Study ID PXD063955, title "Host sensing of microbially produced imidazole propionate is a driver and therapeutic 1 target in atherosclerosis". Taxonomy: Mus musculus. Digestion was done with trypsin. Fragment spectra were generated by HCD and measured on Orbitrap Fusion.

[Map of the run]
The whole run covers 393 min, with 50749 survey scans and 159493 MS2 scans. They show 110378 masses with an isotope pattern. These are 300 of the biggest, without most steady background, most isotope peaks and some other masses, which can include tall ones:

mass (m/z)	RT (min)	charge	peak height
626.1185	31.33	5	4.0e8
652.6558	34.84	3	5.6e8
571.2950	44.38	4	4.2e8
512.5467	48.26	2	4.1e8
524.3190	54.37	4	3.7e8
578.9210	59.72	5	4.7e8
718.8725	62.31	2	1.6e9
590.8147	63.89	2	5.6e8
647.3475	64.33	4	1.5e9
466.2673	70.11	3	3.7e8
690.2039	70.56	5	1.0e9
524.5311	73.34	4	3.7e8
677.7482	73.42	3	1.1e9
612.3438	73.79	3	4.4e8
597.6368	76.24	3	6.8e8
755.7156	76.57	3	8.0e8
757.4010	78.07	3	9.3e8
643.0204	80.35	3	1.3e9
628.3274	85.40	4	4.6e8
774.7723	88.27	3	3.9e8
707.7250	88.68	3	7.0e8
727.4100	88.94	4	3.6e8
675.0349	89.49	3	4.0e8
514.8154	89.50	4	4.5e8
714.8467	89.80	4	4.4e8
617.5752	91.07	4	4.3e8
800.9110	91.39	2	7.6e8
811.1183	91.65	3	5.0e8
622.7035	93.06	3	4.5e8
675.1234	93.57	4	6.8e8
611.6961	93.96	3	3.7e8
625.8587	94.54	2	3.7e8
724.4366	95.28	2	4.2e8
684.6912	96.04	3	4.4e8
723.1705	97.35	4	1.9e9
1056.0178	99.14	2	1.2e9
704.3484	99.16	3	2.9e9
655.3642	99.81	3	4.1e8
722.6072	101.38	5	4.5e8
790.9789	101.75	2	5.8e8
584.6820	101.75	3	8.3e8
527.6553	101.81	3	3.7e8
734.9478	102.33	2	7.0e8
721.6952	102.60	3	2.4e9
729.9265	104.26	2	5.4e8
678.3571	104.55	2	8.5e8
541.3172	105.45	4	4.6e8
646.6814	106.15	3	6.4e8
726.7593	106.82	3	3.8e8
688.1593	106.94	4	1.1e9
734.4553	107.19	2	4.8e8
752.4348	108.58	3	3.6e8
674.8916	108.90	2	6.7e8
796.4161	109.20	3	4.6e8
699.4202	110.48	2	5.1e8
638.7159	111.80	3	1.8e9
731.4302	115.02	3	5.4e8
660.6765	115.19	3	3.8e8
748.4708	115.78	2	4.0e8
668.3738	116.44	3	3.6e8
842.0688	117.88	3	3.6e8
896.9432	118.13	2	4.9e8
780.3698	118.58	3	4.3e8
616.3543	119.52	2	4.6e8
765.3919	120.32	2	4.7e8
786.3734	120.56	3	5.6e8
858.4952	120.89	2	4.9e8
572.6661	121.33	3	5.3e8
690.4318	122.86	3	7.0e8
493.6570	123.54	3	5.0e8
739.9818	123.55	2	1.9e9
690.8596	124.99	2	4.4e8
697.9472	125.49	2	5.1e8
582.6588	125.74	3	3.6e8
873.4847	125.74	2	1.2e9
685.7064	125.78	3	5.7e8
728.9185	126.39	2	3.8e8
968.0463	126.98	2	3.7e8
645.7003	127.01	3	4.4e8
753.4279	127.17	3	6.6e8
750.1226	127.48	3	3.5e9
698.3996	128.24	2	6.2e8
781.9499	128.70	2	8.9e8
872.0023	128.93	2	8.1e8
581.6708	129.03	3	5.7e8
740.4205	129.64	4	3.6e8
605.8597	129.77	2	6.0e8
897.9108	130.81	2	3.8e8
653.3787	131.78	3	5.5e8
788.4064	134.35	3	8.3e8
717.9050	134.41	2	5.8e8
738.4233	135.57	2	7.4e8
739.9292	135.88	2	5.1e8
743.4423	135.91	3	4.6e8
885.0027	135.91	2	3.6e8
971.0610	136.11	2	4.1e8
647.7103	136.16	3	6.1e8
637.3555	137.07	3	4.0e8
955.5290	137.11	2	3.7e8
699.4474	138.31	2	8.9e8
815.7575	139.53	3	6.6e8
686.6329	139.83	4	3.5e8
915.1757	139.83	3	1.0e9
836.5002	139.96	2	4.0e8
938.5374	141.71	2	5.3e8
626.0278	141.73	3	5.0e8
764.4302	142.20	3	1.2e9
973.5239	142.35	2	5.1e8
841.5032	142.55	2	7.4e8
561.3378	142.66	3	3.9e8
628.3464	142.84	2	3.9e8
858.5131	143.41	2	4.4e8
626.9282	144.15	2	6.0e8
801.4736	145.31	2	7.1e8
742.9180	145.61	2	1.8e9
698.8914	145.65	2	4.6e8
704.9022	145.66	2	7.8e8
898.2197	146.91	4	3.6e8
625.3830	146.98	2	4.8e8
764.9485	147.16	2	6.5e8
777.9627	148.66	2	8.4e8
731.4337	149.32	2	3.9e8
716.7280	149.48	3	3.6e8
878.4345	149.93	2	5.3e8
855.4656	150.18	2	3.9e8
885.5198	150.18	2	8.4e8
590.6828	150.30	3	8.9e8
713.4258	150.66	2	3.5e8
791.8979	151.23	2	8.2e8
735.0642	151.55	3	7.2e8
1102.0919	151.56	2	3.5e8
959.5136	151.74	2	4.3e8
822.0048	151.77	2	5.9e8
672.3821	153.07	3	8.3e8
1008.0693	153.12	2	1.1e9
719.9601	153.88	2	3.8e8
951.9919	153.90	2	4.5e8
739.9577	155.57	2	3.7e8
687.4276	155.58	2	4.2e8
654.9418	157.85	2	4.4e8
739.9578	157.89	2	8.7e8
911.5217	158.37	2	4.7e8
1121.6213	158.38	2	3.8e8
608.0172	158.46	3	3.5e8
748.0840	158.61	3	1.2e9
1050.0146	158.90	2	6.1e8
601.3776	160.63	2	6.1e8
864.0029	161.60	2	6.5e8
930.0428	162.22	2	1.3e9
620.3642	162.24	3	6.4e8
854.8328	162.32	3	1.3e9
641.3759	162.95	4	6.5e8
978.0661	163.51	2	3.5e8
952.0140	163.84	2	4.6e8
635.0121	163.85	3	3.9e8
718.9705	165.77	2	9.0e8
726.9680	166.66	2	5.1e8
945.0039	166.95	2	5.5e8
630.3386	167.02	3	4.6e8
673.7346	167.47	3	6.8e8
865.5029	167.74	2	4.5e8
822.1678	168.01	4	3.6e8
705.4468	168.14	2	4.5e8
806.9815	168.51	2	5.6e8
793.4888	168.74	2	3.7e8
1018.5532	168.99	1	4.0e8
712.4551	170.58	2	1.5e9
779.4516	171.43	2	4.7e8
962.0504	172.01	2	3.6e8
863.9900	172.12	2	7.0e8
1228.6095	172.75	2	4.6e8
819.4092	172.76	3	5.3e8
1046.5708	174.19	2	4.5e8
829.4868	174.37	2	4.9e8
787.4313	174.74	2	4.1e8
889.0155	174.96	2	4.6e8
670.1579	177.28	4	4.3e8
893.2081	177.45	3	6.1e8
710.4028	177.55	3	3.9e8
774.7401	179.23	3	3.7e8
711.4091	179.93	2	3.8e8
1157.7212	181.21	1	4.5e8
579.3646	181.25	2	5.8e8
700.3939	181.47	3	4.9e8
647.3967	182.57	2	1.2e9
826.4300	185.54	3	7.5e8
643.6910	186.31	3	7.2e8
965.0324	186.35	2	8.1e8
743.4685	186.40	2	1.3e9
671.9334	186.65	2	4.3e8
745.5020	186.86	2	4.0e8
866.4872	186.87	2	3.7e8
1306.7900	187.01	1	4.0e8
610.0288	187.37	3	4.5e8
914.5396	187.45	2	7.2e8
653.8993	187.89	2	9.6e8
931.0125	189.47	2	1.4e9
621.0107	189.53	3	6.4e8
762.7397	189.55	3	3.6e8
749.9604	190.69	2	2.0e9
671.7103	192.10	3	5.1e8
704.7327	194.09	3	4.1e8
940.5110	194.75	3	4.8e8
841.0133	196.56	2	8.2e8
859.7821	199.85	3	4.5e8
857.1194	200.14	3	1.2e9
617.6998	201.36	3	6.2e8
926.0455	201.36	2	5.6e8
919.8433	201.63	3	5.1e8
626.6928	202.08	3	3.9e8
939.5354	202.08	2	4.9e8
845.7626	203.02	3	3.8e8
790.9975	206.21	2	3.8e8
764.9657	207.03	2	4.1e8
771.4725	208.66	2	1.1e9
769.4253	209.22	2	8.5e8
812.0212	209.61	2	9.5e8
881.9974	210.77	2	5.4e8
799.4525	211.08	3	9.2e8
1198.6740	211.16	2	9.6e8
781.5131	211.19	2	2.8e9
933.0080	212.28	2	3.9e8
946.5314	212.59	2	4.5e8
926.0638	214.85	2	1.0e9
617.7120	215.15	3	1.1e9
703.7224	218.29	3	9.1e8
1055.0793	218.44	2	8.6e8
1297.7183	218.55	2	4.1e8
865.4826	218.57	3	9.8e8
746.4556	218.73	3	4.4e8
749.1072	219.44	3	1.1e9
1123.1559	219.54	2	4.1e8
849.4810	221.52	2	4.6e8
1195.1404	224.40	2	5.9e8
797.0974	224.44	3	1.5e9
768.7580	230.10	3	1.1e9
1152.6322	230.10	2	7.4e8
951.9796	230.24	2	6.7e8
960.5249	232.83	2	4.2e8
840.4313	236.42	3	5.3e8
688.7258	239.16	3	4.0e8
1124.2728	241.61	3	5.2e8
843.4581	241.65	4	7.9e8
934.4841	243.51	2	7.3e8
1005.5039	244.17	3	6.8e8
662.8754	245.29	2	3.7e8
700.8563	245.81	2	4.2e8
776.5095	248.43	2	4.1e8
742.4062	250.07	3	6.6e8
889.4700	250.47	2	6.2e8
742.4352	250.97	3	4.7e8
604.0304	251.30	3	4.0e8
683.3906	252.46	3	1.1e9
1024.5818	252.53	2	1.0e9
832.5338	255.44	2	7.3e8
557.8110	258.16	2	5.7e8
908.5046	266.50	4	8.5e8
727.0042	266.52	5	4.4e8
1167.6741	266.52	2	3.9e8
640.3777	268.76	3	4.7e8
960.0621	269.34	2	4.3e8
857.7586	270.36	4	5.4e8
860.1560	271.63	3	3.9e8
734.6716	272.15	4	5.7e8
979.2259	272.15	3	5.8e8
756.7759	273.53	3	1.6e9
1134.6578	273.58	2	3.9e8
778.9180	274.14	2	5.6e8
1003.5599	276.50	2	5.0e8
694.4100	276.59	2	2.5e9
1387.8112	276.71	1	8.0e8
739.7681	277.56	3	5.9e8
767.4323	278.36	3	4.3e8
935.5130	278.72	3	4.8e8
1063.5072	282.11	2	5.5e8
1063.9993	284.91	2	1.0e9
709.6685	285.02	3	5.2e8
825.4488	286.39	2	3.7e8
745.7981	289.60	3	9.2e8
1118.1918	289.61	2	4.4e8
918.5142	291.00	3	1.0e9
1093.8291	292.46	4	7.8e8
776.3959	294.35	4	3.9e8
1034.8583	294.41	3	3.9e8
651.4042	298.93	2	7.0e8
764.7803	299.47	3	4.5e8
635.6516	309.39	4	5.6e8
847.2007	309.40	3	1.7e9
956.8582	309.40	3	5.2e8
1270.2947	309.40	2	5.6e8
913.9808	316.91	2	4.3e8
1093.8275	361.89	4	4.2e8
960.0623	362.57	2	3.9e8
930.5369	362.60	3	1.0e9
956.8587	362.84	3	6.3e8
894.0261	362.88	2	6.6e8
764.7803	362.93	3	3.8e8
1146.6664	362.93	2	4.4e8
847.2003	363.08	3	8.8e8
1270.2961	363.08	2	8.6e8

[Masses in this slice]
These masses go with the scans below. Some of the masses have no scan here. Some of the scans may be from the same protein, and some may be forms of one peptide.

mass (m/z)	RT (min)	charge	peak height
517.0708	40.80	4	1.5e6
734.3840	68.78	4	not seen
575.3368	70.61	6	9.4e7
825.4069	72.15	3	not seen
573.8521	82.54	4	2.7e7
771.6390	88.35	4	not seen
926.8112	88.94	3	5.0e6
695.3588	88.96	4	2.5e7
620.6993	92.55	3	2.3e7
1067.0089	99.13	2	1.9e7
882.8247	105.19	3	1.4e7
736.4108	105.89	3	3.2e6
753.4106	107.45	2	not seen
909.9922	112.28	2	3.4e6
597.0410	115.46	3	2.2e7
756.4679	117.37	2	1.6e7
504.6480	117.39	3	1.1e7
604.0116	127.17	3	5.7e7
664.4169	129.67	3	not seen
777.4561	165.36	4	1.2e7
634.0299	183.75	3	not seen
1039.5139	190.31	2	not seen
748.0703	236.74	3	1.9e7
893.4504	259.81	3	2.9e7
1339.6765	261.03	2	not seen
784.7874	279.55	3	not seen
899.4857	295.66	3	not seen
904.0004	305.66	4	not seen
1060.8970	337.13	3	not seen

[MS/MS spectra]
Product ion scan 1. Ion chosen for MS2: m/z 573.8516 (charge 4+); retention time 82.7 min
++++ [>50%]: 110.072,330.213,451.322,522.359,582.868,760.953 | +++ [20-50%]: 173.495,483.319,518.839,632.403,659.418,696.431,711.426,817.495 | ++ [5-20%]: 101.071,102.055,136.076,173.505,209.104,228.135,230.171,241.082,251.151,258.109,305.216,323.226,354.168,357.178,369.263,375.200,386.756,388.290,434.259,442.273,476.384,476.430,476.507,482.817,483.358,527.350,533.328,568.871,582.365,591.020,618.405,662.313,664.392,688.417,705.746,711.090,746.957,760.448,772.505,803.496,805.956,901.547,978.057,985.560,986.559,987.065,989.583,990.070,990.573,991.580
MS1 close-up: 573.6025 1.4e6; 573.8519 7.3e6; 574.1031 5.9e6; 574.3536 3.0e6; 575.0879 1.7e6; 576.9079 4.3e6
Sequences that fit:
  [+304.2071]-K[+304.2071]LDAQVQELHAK[+304.2071]: near certain
Annotation: 101.071: immonium Q, 102.055: immonium E, 110.072: immonium H, 209.104: internal HA, 228.135: internal QV, 251.151: internal LH, 258.109: internal QE, 305.216: intact tag, 330.213: y3^2, 357.178: internal VQE, 369.263: b1^2, 386.756: y4^2, 442.273: y5-H2O^2, 451.322: y1, 483.319: b3^2, 518.839: b4^2, 522.359: y2, 582.868: b5^2, 591.020: b10^3, 632.403: b6^2, 659.418: y3, 664.392: y9^2, 696.431: b7^2, 760.953: b8^2, 772.505: y4, 817.495: b9^2, 901.547: y5

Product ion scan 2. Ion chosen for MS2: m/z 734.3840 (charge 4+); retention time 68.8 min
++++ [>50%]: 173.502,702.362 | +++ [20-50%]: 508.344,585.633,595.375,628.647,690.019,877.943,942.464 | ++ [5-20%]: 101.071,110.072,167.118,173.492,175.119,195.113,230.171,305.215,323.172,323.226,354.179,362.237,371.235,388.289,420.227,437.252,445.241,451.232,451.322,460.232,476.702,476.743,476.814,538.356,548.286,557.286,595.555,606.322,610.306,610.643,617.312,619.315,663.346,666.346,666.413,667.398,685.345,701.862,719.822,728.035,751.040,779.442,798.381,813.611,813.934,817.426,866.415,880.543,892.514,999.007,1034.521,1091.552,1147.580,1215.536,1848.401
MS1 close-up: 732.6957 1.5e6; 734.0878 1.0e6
Sequences that fit:
  [+304.2071]-RHAEQERDELADEIANSASGK[+304.2071]: near certain
Annotation: 101.071: immonium Q, 110.072: immonium H, 305.215: intact tag, 451.322: y1, 508.344: y2, 585.633: b12^3, 595.375: y3, 628.647: b13^3, 666.346: b14^3, 666.413: y4, 690.019: b15^3, 728.035: b16^3, 877.943: b12^2, 942.464: b13^2, 999.007: b14^2, 1034.521: b15^2, 1091.552: b16^2

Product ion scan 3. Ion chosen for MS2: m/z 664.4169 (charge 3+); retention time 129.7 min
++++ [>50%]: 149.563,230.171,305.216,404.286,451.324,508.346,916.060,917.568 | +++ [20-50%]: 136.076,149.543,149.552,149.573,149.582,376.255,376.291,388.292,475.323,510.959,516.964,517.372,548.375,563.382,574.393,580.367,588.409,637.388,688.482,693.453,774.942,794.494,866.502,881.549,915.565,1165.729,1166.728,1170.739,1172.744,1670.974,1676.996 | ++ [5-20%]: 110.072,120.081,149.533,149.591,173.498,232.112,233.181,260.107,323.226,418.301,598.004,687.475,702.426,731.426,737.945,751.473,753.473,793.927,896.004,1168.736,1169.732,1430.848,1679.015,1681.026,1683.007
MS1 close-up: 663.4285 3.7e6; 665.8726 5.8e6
Sequences that fit:
  [+304.2071]-VLAYDK[+304.2071]LEK[+304.2071]: near certain
Annotation: 136.076: immonium Y, 305.216: intact tag, 376.291: a1, 404.286: b1, 451.324: y1, 517.372: b2, 563.382: y4^2, 580.367: y2, 588.409: b3, 693.453: y3, 702.426: y6^2, 737.945: y7^2, 751.473: b4, 794.494: y8^2, 866.502: b5

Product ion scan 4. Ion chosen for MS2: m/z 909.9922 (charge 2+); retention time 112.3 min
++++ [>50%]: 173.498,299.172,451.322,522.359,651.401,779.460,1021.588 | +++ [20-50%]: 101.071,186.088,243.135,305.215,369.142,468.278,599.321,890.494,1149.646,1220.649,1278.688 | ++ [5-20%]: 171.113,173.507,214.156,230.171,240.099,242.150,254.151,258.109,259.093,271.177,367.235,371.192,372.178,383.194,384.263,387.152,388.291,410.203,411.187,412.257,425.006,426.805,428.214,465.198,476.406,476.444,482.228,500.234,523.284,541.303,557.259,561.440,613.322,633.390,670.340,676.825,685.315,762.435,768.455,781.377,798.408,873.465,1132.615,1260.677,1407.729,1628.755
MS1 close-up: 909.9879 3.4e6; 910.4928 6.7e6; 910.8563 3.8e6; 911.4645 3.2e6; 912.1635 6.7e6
Sequences that fit:
  IGQLEEQLEQEAK[+304.2071]: near certain
Annotation: 101.071: immonium Q, 171.113: b2, 186.088: internal GQ, 214.156: internal QL-CO, 240.099: internal EQ-H2O, 242.150: internal QL, 243.135: internal LE, 258.109: internal EQ, 259.093: internal EE, 271.177: a3, 299.172: b3, 305.215: intact tag, 369.142: internal EEQ-H2O, 371.192: internal QLE, 372.178: internal LEE, 384.263: a4, 387.152: internal EEQ, 412.257: b4, 428.214: internal GQLE, 451.322: y1, 500.234: internal QLEE, 522.359: y2, 523.284: b5-H2O, 541.303: b5, 633.390: y3-H2O, 651.401: y3, 670.340: b6, 762.435: y4-NH3, 779.460: y4, 781.377: b7-NH3, 798.408: b7, 890.494: y5-H2O, 1021.588: y6, 1132.615: y7-NH3, 1149.646: y7, 1260.677: y8-H2O, 1278.688: y8, 1407.729: y9

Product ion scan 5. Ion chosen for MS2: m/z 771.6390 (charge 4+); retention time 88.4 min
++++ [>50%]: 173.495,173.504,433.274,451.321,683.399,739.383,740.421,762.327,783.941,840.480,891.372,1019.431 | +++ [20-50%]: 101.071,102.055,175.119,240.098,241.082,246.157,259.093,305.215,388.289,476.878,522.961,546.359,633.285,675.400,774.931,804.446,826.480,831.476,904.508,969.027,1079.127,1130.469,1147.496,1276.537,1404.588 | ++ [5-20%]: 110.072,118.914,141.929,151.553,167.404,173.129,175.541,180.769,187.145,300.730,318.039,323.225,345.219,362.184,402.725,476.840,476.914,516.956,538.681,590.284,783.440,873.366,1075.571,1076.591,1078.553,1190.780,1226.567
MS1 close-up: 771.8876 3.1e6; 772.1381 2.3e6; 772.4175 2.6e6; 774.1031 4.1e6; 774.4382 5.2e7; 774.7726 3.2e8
Sequences that fit:
  [+304.2071]-QLEEEK[+304.2071]NSLQEQQEEEEEAR: near certain
Annotation: 101.071: immonium Q, 102.055: immonium E, 175.119: y1, 241.082: internal EE-H2O, 246.157: y2, 259.093: internal EE, 305.215: intact tag, 433.274: b1, 546.359: b2, 633.285: y5, 675.400: b3, 683.399: b6^2, 740.421: b7^2, 762.327: y6, 774.931: b8-H2O^2, 783.941: b8^2, 804.446: b4, 831.476: b9-H2O^2, 840.480: b9^2, 873.366: y7-H2O, 891.372: y7, 904.508: b10^2, 969.027: b11^2, 1019.431: y8, 1130.469: y9-NH3, 1147.496: y9, 1276.537: y10, 1404.588: y11

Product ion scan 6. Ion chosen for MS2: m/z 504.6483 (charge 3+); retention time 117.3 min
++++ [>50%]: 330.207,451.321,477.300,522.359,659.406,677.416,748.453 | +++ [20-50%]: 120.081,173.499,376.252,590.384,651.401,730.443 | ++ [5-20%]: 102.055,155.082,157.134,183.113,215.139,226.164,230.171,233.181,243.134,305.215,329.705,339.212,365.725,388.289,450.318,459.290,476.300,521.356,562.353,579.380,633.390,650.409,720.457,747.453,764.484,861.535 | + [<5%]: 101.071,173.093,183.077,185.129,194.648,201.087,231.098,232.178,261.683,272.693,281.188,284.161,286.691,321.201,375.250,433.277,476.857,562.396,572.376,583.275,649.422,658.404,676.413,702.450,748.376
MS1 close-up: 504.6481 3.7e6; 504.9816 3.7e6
Sequences that fit:
  [+304.2071]-ATISALEAK[+304.2071]: near certain
Annotation: 102.055: immonium E, 157.134: internal AL-CO, 173.093: internal EA-CO, 183.077: internal EA-H2O, 185.129: internal AL, 201.087: internal EA, 215.139: internal TI, 226.164: y1^2, 243.134: internal LE, 261.683: y2^2, 305.215: intact tag, 376.252: b1, 451.321: y1, 459.290: b2-H2O, 477.300: b2, 522.359: y2, 572.376: b3-H2O, 590.384: b3, 633.390: y3-H2O, 649.422: a4, 651.401: y3, 659.406: b4-H2O, 677.416: b4, 720.457: a5, 730.443: b5-H2O, 747.453: y4-NH3, 748.453: b5, 764.484: y4, 861.535: b6

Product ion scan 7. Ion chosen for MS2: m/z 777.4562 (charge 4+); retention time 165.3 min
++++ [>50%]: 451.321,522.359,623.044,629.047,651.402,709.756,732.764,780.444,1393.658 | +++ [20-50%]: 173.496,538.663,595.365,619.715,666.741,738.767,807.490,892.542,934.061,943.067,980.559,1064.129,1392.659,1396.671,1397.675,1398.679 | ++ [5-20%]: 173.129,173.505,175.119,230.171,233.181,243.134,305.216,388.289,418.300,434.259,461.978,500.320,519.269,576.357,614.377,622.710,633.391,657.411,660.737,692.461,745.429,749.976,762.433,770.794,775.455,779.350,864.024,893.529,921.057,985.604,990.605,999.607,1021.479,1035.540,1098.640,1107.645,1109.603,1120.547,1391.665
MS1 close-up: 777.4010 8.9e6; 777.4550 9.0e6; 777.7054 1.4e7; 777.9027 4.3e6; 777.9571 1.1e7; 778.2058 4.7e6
Sequences that fit:
  [+304.2071]-K[+304.2071]K[+304.2071]VDDDLGTIESLEEAK[+304.2071]: near certain
Annotation: 243.134: internal IE, 305.216: intact tag, 451.321: y1, 461.978: b4^3, 500.320: b5^3, 522.359: y2, 538.663: b6^3, 576.357: b7^3, 595.365: b8^3, 629.047: b9^3, 633.391: y3-H2O, 651.402: y3, 666.741: b10^3, 692.461: b4^2, 709.756: b11^3, 738.767: b12^3, 749.976: b5^2, 762.433: y4-H2O, 780.444: y4, 807.490: b6^2, 864.024: b7^2, 892.542: b8^2, 893.529: y5, 934.061: b9-H2O^2, 943.067: b9^2, 980.559: y6, 990.605: b10-H2O^2, 999.607: b10^2, 1064.129: b11^2, 1098.640: b12-H2O^2, 1107.645: b12^2, 1109.603: y7

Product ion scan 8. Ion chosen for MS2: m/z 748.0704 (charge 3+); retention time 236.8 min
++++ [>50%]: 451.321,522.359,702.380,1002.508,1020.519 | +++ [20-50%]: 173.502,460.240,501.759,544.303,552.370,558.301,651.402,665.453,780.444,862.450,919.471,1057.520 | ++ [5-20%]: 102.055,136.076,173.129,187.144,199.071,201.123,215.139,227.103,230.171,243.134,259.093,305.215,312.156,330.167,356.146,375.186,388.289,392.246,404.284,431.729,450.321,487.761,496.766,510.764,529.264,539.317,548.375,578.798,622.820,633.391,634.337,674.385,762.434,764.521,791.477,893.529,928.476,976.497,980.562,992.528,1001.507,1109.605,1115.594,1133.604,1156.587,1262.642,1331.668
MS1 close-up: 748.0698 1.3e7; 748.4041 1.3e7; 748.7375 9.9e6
Relative to scan 7, the neutral mass is about 864.61 Da lighter. Recurring here: scan 7's y1, y2, y3, y4, y5, y6 and y7.
Sequences that fit:
  [+304.2071]-VDDDLGTIESLEEAK[+304.2071]: near certain
Annotation: 102.055: immonium E, 173.129: internal SL-CO, 187.144: internal TI-CO, 201.123: internal SL, 215.139: internal TI, 243.134: internal IE, 259.093: internal EE, 305.215: intact tag, 312.156: internal IES-H2O, 330.167: internal IES, 404.284: b1, 451.321: y1, 522.359: y2, 633.391: y3-H2O, 634.337: b3, 651.402: y3, 762.434: y4-H2O, 780.444: y4, 862.450: b5, 893.529: y5, 919.471: b6, 980.562: y6, 992.528: a7, 1002.508: b7-H2O, 1020.519: b7, 1109.605: y7, 1115.594: b8-H2O, 1133.604: b8, 1262.642: b9, 1331.668: b10-H2O
Likely interfering peptide: [+304.2071]-SFYPEEVSSM[+15.9949]VLTK[+304.2071]/3 at m/z 747.74, with 539.317: b2, 552.370: y2, 665.453: y3, 702.380: b3, 764.521: y4, 928.476: b5, 1057.520: b6, 1156.587: b7

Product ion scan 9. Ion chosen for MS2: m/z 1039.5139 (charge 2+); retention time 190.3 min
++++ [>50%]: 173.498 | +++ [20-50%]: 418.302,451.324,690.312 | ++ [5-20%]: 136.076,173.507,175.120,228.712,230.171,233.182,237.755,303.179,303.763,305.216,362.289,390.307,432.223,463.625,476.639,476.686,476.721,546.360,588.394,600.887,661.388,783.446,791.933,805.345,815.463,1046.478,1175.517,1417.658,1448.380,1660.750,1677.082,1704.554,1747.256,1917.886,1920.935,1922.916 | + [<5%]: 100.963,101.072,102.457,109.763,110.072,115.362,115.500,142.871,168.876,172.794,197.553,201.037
Sequences that fit:
  [+304.2071]-IQDLEEQLDEEEGAR: near certain
Annotation: 101.072: immonium Q, 175.120: y1, 303.179: y3, 305.216: intact tag, 390.307: a1, 418.302: b1, 432.223: y4, 546.360: b2, 661.388: b3, 690.312: y6, 805.345: y7, 1046.478: y9, 1175.517: y10, 1417.658: y12, 1660.750: y14

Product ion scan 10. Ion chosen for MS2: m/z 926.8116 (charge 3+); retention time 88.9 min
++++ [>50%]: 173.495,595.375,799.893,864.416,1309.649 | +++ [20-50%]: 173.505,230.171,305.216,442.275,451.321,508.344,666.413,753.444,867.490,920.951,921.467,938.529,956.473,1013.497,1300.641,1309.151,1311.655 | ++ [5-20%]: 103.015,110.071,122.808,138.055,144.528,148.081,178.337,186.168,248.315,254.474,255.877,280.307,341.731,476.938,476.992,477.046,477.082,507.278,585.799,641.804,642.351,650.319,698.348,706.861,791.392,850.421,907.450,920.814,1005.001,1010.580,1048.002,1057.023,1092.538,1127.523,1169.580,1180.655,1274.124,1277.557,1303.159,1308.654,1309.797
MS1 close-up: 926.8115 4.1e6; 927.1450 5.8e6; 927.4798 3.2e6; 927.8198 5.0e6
Against scan 2, this peptide measures about 156.09 Da lighter. The peaks in common include that scan's y1, y2, y3 and y4. Moved by the same mass, divided by the ion's charge: that scan's b12^2 to 799.893 (b11^2 here), b13^2 to 864.416 (b12^2 here), b14^2 to 920.951 (b13^2 here), b15^2 to 956.473 (b14^2 here), b16^2 to 1013.497 (b15^2 here).
Sequences that fit:
  [+304.2071]-HAEQERDELADEIANSASGK[+304.2071]: near certain
Annotation: 110.071: immonium H, 305.216: intact tag, 442.275: b1, 451.321: y1, 508.344: y2, 585.799: b7^2, 595.375: y3, 641.804: b8-NH3^2, 642.351: b3, 650.319: b8^2, 666.413: y4, 698.348: b9-NH3^2, 706.861: b9^2, 753.444: y5, 799.893: b11^2, 864.416: b12^2, 867.490: y6, 920.814: prec-H2O^3, 920.951: b13^2, 938.529: y7, 956.473: b14^2, 1013.497: b15^2, 1048.002: b16-H2O^2, 1057.023: b16^2, 1092.538: b17^2, 1180.655: y9

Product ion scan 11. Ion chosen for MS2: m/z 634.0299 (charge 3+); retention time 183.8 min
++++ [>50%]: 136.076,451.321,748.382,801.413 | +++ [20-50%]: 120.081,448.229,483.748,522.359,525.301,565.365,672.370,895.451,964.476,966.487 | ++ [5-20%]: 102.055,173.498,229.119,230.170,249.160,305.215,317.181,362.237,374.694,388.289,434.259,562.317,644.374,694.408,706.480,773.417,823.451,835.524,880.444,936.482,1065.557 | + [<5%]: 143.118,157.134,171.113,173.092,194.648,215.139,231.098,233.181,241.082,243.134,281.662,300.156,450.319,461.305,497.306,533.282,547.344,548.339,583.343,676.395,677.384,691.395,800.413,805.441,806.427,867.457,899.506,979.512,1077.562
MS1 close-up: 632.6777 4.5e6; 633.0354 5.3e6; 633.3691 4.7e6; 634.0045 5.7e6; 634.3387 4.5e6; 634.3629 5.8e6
Sequences that fit:
  [+304.2071]-EQADFAVEALAK[+304.2071]: near certain
Annotation: 102.055: immonium E, 120.081: immonium F, 300.156: internal AVE, 305.215: intact tag, 434.259: b1, 451.321: y1, 522.359: y2, 562.317: b2, 706.480: y4, 748.382: b4, 835.524: y5, 867.457: a5, 895.451: b5, 966.487: b6, 1065.557: b7
Likely interfering peptide: [+304.2071]-GYFEYIEENK[+304.2071]/3 at m/z 634.00, with 525.301: b2, 565.365: y2, 672.370: b3, 694.408: y3, 801.413: b4, 823.451: y4, 964.476: b5, 1077.562: b6

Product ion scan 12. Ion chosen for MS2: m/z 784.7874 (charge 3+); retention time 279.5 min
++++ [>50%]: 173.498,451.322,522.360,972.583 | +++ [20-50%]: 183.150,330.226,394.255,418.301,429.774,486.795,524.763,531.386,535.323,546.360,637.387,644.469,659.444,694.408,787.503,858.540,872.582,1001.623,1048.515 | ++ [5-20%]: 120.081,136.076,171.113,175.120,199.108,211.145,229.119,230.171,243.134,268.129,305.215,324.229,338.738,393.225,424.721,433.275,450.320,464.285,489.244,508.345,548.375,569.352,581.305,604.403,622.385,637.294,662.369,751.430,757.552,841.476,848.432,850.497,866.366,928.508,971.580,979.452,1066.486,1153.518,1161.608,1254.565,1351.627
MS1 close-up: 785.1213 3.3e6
Sequences that fit:
  [+304.2071]-QLLQANPILESFGN[+0.9840]AK[+304.2071]: near certain
Annotation: 120.081: immonium F, 305.215: intact tag, 324.229: internal PIL, 433.275: b1, 451.322: y1, 522.360: y2, 546.360: b2, 637.387: y3, 659.444: b3, 694.408: y4, 787.503: b4, 841.476: y5, 858.540: b5, 928.508: y6, 972.583: b6

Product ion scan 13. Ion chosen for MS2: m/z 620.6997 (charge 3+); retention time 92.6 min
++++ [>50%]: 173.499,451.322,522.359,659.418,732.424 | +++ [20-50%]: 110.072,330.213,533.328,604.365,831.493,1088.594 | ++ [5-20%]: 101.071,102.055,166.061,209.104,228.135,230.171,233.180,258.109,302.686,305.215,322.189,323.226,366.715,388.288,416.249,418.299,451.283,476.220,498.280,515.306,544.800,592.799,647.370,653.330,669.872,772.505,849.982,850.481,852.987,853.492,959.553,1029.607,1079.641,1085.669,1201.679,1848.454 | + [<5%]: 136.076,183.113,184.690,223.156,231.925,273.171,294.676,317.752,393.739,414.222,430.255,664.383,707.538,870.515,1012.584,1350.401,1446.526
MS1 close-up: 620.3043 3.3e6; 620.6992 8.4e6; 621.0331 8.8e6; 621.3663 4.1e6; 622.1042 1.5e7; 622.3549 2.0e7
Relative to scan 1, this peptide measures about 432.30 Da lighter. Shared peaks include that scan's y1, y2, y3, y3^2, y4 and y9^2.
Sequences that fit:
  [+304.2071]-LDAQVQELHAK[+304.2071]: near certain
Annotation: 101.071: immonium Q, 102.055: immonium E, 110.072: immonium H, 209.104: internal HA, 228.135: internal QV, 258.109: internal QE, 305.215: intact tag, 322.189: internal LHA, 330.213: y3^2, 418.299: b1, 451.322: y1, 515.306: y6^2, 522.359: y2, 533.328: b2, 604.365: b3, 659.418: y3, 664.383: y9^2, 669.872: b9^2, 732.424: b4, 772.505: y4, 831.493: b5, 959.553: b6, 1012.584: y6-NH3, 1029.607: y6, 1088.594: b7, 1201.679: b8

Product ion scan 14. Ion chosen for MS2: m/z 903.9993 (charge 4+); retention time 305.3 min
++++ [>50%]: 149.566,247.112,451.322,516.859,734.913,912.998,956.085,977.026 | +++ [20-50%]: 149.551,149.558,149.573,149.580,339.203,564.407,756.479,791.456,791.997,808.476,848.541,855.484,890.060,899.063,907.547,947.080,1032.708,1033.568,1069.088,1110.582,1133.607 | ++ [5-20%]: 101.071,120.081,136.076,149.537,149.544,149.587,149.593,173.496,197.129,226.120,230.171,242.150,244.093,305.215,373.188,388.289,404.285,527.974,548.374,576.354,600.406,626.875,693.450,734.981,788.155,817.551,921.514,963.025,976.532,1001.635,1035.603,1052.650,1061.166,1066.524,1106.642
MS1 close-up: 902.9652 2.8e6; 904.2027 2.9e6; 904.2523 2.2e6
Sequences that fit:
  [+304.2071]-K[+304.2071]LDGETTDLQDQIAELQAQVDELK[+304.2071]: near certain
Annotation: 101.071: immonium Q, 305.215: intact tag, 451.322: y1, 564.407: y2, 576.354: b5^2, 626.875: b6^2, 693.450: y3, 734.913: b8^2, 791.456: b9^2, 808.476: y4, 855.484: b10^2, 907.547: y5, 912.998: b11^2, 977.026: b12^2, 1033.568: b13^2, 1035.603: y6, 1069.088: b14^2, 1106.642: y7, 1133.607: b15^2

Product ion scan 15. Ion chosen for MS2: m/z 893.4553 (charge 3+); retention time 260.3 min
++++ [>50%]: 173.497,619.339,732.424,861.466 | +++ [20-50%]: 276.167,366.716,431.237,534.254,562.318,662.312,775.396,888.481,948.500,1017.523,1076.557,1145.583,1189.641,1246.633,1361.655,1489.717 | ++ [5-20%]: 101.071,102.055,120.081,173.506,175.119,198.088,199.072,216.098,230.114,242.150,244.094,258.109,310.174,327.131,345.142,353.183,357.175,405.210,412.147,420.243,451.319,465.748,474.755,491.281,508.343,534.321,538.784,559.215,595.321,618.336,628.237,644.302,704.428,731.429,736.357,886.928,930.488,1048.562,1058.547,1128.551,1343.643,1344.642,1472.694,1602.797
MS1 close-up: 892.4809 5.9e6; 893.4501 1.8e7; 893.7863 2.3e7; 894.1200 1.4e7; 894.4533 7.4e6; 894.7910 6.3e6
Sequences that fit:
  [+304.2071]-DAAGLESQLQDTQELLQEETR: near certain
Annotation: 101.071: immonium Q, 102.055: immonium E, 175.119: y1, 198.088: internal SQ-H2O, 216.098: internal SQ, 230.114: internal TQ, 242.150: internal QL, 244.094: internal QD, 258.109: internal QE, 276.167: y2, 327.131: internal ESQ-H2O, 345.142: internal ESQ, 357.175: internal LQD, 405.210: y3, 420.243: b1, 491.281: b2, 534.254: y4, 534.321: a3, 562.318: b3, 619.339: b4, 644.302: y5-H2O, 662.312: y5, 704.428: a5, 732.424: b5, 736.357: y12-H2O^2, 775.396: y6, 861.466: b6, 888.481: y7, 930.488: b7-H2O, 948.500: b7, 1017.523: y8, 1048.562: a8, 1058.547: b8-H2O, 1076.557: b8, 1128.551: y9-NH3, 1145.583: y9, 1189.641: b9, 1246.633: y10, 1343.643: y11-H2O, 1344.642: y11-NH3, 1361.655: y11, 1472.694: y12-NH3, 1489.717: y12, 1602.797: y13

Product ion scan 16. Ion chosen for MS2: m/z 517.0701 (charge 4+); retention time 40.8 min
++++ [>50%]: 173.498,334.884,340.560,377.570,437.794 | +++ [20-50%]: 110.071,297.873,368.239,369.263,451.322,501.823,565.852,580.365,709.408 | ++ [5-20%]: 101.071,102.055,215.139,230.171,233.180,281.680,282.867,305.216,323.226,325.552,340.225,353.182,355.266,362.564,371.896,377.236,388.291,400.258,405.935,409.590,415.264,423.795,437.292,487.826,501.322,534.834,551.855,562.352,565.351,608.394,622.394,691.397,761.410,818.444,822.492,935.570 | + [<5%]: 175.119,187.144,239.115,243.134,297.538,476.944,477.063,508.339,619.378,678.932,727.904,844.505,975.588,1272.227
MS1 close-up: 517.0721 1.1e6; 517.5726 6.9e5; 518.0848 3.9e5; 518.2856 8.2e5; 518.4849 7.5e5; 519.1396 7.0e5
Sequences that fit:
  [+304.2071]-K[+304.2071]HQQLLEEK[+304.2071]: near certain
Annotation: 101.071: immonium Q, 102.055: immonium E, 110.071: immonium H, 215.139: internal LE-CO, 243.134: internal LE, 281.680: y2-H2O^2, 305.216: intact tag, 334.884: b3^3, 369.263: b1^2, 377.570: b4^3, 415.264: b5^3, 437.794: b2^2, 451.322: y1, 501.823: b3^2, 562.352: y2-H2O, 565.852: b4^2, 580.365: y2, 622.394: b5^2, 678.932: b6^2, 691.397: y3-H2O, 709.408: y3, 822.492: y4, 935.570: y5

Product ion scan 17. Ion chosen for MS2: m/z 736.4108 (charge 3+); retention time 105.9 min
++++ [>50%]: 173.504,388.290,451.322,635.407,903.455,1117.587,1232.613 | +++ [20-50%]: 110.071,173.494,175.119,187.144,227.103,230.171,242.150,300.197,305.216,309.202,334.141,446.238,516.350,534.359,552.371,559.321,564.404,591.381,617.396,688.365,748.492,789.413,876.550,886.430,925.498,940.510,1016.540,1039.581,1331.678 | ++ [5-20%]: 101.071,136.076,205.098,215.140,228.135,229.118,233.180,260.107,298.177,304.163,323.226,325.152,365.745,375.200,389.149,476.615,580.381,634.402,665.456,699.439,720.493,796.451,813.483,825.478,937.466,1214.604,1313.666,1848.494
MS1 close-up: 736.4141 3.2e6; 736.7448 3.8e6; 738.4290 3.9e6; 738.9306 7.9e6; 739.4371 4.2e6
Sequences that fit:
  K[+304.2071]TTLQVDTLNTELAAER: near certain
Annotation: 101.071: immonium Q, 175.119: y1, 187.144: internal TL-CO, 215.140: internal TL, 228.135: internal QV, 242.150: internal LQ, 304.163: y2, 305.216: intact tag, 309.202: b3-H2O^2, 365.745: b4-H2O^2, 375.200: y3, 446.238: y4, 516.350: b2-H2O, 534.359: b2, 559.321: y5, 617.396: b3-H2O, 635.407: b3, 688.365: y6, 720.493: a4, 748.492: b4, 789.413: y7, 876.550: b5, 886.430: y8-NH3, 903.455: y8, 1016.540: y9, 1117.587: y10, 1214.604: y11-H2O, 1232.613: y11, 1313.666: y12-H2O, 1331.678: y12

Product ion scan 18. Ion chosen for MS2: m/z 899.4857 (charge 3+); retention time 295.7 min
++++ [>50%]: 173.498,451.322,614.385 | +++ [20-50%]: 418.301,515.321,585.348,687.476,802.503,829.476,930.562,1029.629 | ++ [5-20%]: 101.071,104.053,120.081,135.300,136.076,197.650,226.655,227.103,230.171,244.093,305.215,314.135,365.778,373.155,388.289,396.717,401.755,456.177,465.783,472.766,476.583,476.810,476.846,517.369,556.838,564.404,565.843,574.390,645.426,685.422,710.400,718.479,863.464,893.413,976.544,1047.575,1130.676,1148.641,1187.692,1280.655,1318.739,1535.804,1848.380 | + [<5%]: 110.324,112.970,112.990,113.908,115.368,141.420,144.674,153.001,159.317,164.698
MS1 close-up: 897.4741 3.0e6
Sequences that fit:
  [+304.2071]-IVGLDQVTGMTETAFGSAYK[+304.2071]: near certain
Annotation: 101.071: immonium Q, 104.053: immonium M, 120.081: immonium F, 136.076: immonium Y, 244.093: internal DQ, 305.215: intact tag, 418.301: b1, 451.322: y1, 517.369: b2, 574.390: b3, 614.385: y2, 685.422: y3, 687.476: b4, 802.503: b5, 829.476: y5, 930.562: b6, 976.544: y6, 1029.629: b7, 1047.575: y7, 1130.676: b8, 1148.641: y8, 1187.692: b9, 1318.739: b10

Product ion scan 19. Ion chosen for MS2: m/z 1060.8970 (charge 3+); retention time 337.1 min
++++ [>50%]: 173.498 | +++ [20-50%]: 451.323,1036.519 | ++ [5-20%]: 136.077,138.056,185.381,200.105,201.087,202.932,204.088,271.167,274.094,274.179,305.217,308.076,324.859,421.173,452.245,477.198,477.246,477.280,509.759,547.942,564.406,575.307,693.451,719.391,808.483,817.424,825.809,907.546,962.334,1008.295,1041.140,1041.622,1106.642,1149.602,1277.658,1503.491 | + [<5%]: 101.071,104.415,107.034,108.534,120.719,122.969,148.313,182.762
Compared with scan 14, this peptide measures about 432.30 Da lighter. Recurring here: scan 14's y1, y2, y3, y4, y5 and y7.
Sequences that fit:
  [+304.2071]-LDGETTDLQDQIAELQAQVDELK[+304.2071]: very likely
Annotation: 101.071: immonium Q, 305.217: intact tag, 451.323: y1, 564.406: y2, 693.451: y3, 719.391: b4, 808.483: y4, 907.546: y5, 1036.519: b7, 1106.642: y7, 1149.602: b8, 1277.658: b9

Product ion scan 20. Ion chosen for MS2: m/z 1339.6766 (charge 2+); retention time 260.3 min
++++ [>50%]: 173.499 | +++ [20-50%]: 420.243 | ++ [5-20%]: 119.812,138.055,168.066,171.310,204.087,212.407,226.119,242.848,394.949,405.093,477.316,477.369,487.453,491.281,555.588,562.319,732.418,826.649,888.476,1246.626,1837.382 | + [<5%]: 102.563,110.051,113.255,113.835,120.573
Same neutral mass as scan 15, at another charge and at about the same time. Recurring here: scan 15's b1, b2, b3, b5, y7 and y10.
Sequences that fit:
  [+304.2071]-DAAGLESQLQDTQELLQEETR: very likely
Annotation: 420.243: b1, 491.281: b2, 562.319: b3, 732.418: b5, 888.476: y7, 1246.626: y10

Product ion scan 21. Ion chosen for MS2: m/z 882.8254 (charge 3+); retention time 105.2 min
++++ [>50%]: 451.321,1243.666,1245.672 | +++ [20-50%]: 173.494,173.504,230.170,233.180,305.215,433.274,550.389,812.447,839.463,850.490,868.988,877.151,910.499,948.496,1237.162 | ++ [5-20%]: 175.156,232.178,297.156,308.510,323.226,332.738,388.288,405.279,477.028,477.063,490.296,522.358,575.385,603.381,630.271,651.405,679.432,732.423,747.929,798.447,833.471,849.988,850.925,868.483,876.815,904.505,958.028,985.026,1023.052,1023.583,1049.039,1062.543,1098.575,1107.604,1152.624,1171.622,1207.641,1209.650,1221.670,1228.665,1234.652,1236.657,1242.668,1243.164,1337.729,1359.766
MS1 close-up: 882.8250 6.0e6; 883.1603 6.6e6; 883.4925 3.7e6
Sequences that fit:
  [+304.2071]-QGLETDNK[+304.2071]ELAC[+57.0215]EVK[+304.2071]: near certain
Annotation: 305.215: intact tag, 405.279: a1, 433.274: b1, 451.321: y1, 490.296: b2, 550.389: y2, 575.385: a3, 603.381: b3, 679.432: y3, 732.423: b4, 747.929: b8^2, 812.447: b9^2, 833.471: b5, 839.463: y4, 849.988: y9^2, 850.490: y9^2 13C, 868.988: b10^2, 876.815: prec-H2O^3, 877.151: prec-NH3^3, 904.505: b11^2, 910.499: y5, 948.496: b6, 958.028: y11^2, 1023.583: y6, 1049.039: b13^2, 1062.543: b7, 1098.575: b14^2, 1107.604: y14^2, 1152.624: y7

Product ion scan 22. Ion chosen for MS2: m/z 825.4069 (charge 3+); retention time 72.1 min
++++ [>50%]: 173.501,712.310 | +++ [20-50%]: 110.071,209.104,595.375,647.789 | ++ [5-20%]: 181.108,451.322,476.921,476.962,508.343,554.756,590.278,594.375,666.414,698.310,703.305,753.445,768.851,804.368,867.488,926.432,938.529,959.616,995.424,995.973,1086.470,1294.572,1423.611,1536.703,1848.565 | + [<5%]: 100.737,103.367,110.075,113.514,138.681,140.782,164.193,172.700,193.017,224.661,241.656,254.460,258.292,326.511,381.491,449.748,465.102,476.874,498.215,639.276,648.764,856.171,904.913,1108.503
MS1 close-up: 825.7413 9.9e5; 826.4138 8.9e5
Against scan 10, this peptide measures about 304.21 Da lighter. The peaks in common include that scan's y1, y2, y3, y4, y5, y6 and y7. Shifted by that mass, divided by the ion's charge: that scan's b8^2 to 498.215, b9^2 to 554.756, b11^2 to 647.789, b12^2 to 712.310, b13^2 to 768.851.
Sequences that fit:
  HAEQERDELADEIANSASGK[+304.2071]: near certain
Annotation: 110.071: immonium H, 181.108: a2, 209.104: b2, 451.322: y1, 498.215: b8^2, 508.343: y2, 554.756: b9^2, 590.278: b10^2, 595.375: y3, 639.276: b11-NH3^2, 647.789: b11^2, 666.414: y4, 703.305: b12-H2O^2, 712.310: b12^2, 753.445: y5, 768.851: b13^2, 804.368: b14^2, 867.488: y6, 904.913: b16^2, 938.529: y7, 995.424: b8, 1108.503: b9, 1294.572: b11, 1423.611: b12, 1536.703: b13

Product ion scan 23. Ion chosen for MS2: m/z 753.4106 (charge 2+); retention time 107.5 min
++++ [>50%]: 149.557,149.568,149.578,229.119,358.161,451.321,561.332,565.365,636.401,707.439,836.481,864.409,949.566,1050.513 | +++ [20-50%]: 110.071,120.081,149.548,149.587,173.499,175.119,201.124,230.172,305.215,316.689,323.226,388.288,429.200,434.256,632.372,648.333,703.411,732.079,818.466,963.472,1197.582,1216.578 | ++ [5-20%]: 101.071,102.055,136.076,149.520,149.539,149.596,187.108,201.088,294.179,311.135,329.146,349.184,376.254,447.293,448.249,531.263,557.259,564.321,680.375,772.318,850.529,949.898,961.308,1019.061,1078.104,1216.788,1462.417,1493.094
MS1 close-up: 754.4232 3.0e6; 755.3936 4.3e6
Sequences that fit:
  DLEAQIEAANK[+304.2071]: near certain
Annotation: 101.071: immonium Q, 102.055: immonium E, 201.124: a2, 229.119: b2, 305.215: intact tag, 311.135: internal EAQ-H2O, 329.146: internal EAQ, 358.161: b3, 429.200: b4, 451.321: y1, 557.259: b5, 565.365: y2, 636.401: y3, 707.439: y4, 818.466: y5-H2O, 836.481: y5, 949.566: y6

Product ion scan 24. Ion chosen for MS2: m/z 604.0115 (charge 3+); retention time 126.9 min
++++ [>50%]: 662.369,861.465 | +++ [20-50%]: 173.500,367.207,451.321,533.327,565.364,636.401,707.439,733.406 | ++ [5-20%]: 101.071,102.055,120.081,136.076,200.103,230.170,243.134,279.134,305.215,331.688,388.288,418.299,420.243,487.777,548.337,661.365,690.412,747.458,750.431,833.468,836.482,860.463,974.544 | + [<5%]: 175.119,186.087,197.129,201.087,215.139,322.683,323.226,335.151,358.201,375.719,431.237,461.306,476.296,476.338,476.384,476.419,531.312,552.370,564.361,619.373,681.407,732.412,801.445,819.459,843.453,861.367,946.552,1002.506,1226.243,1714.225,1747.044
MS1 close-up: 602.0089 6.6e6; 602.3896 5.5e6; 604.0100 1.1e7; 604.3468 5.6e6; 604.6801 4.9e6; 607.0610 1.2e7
Against scan 23, this peptide measures about 304.21 Da heavier. The peaks in common include that scan's y1, y2, y3, y4 and y5. Shifted by that mass: scan 23's b2 to 533.327, b3 to 662.369, b4 to 733.406, b5 to 861.465.
Sequences that fit:
  [+304.2071]-DLEAQIEAANK[+304.2071]: near certain
Annotation: 101.071: immonium Q, 102.055: immonium E, 186.087: internal AN, 200.103: internal AQ, 201.087: internal EA, 215.139: internal LE-CO, 243.134: internal LE, 305.215: intact tag, 420.243: b1, 451.321: y1, 533.327: b2, 548.337: y2-NH3, 565.364: y2, 619.373: y3-NH3, 636.401: y3, 662.369: b3, 690.412: y4-NH3, 707.439: y4, 733.406: b4, 819.459: y5-NH3, 833.468: a5, 836.482: y5, 843.453: b5-H2O, 861.465: b5, 946.552: a6, 974.544: b6

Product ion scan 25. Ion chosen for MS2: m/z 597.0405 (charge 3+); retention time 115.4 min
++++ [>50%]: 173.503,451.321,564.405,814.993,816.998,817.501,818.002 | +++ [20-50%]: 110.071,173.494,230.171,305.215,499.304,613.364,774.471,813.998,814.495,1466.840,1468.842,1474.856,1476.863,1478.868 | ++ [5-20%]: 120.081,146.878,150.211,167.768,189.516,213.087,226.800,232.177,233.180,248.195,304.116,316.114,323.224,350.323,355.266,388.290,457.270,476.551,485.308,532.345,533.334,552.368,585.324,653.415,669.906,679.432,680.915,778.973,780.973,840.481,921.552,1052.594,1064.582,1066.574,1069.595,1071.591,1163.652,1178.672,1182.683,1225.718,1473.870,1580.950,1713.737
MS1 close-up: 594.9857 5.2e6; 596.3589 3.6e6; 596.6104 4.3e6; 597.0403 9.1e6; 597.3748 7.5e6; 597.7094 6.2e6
Sequences that fit:
  [+304.2071]-K[+304.2071]MEIDLK[+304.2071]: near certain
Annotation: 305.215: intact tag, 451.321: y1, 499.304: b3^2, 564.405: y2, 613.364: b5^2, 669.906: b6^2, 679.432: y3, 921.552: y5, 1052.594: y6, 1225.718: b5

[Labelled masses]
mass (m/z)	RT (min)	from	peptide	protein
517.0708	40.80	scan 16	[+304.2071]-K[+304.2071]HQQLLEEK[+304.2071]	Myh10
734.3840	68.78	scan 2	[+304.2071]-RHAEQERDELADEIANSASGK[+304.2071]	Myh10
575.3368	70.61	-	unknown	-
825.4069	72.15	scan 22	HAEQERDELADEIANSASGK[+304.2071]	Myh10
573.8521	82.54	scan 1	[+304.2071]-K[+304.2071]LDAQVQELHAK[+304.2071]	Myh10
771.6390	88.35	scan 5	[+304.2071]-QLEEEK[+304.2071]NSLQEQQEEEEEAR	Myh10
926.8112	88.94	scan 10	[+304.2071]-HAEQERDELADEIANSASGK[+304.2071]	Myh10
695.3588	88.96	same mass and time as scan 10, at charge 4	[+304.2071]-HAEQERDELADEIANSASGK[+304.2071]	Myh10
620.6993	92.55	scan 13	[+304.2071]-LDAQVQELHAK[+304.2071]	Myh10
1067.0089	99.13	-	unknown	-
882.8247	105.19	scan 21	[+304.2071]-QGLETDNK[+304.2071]ELAC[+57.0215]EVK[+304.2071]	Myh10
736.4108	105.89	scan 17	K[+304.2071]TTLQVDTLNTELAAER	Myh10
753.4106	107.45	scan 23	DLEAQIEAANK[+304.2071]	Myh10
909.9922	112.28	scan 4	IGQLEEQLEQEAK[+304.2071]	Myh10
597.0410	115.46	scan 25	[+304.2071]-K[+304.2071]MEIDLK[+304.2071]	Myh10
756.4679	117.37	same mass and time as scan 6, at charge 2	[+304.2071]-ATISALEAK[+304.2071]	Myh10
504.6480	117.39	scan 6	[+304.2071]-ATISALEAK[+304.2071]	Myh10
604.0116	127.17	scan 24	[+304.2071]-DLEAQIEAANK[+304.2071]	Myh10
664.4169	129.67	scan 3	[+304.2071]-VLAYDK[+304.2071]LEK[+304.2071]	Myh10
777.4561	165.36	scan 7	[+304.2071]-K[+304.2071]K[+304.2071]VDDDLGTIESLEEAK[+304.2071]	Myh10
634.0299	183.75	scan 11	[+304.2071]-EQADFAVEALAK[+304.2071]	Myh10
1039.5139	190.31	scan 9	[+304.2071]-IQDLEEQLDEEEGAR	Myh10
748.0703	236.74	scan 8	[+304.2071]-VDDDLGTIESLEEAK[+304.2071]	Myh10
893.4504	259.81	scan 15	[+304.2071]-DAAGLESQLQDTQELLQEETR	Myh10
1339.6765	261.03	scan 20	[+304.2071]-DAAGLESQLQDTQELLQEETR	Myh10
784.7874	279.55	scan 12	[+304.2071]-QLLQANPILESFGN[+0.9840]AK[+304.2071]	Myh10
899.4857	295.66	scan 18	[+304.2071]-IVGLDQVTGMTETAFGSAYK[+304.2071]	Myh10
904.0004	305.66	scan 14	[+304.2071]-K[+304.2071]LDGETTDLQDQIAELQAQVDELK[+304.2071]	Myh10
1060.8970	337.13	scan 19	[+304.2071]-LDGETTDLQDQIAELQAQVDELK[+304.2071]	Myh10

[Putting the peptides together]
- Scans 1, 2, 3, 4, 5, 6, 7, 8, 9, 10, 11, 12, 13, 14, 15, 16, 17, 18, 19, 20, 21, 22, 23, 24 and 25: 22 peptides of Myosin-10 (Myh10, Q61879). These scans cover residues 217-232, 415-426, 625-644, 881-889, 952-966, 1059-1082, 1227-1241, 1256-1267, 1309-1329, 1340-1359, 1378-1394, 1412-1420, 1621-1638, 1704-1724, 1761-1777 and 1814-1835 of its 1976 residues.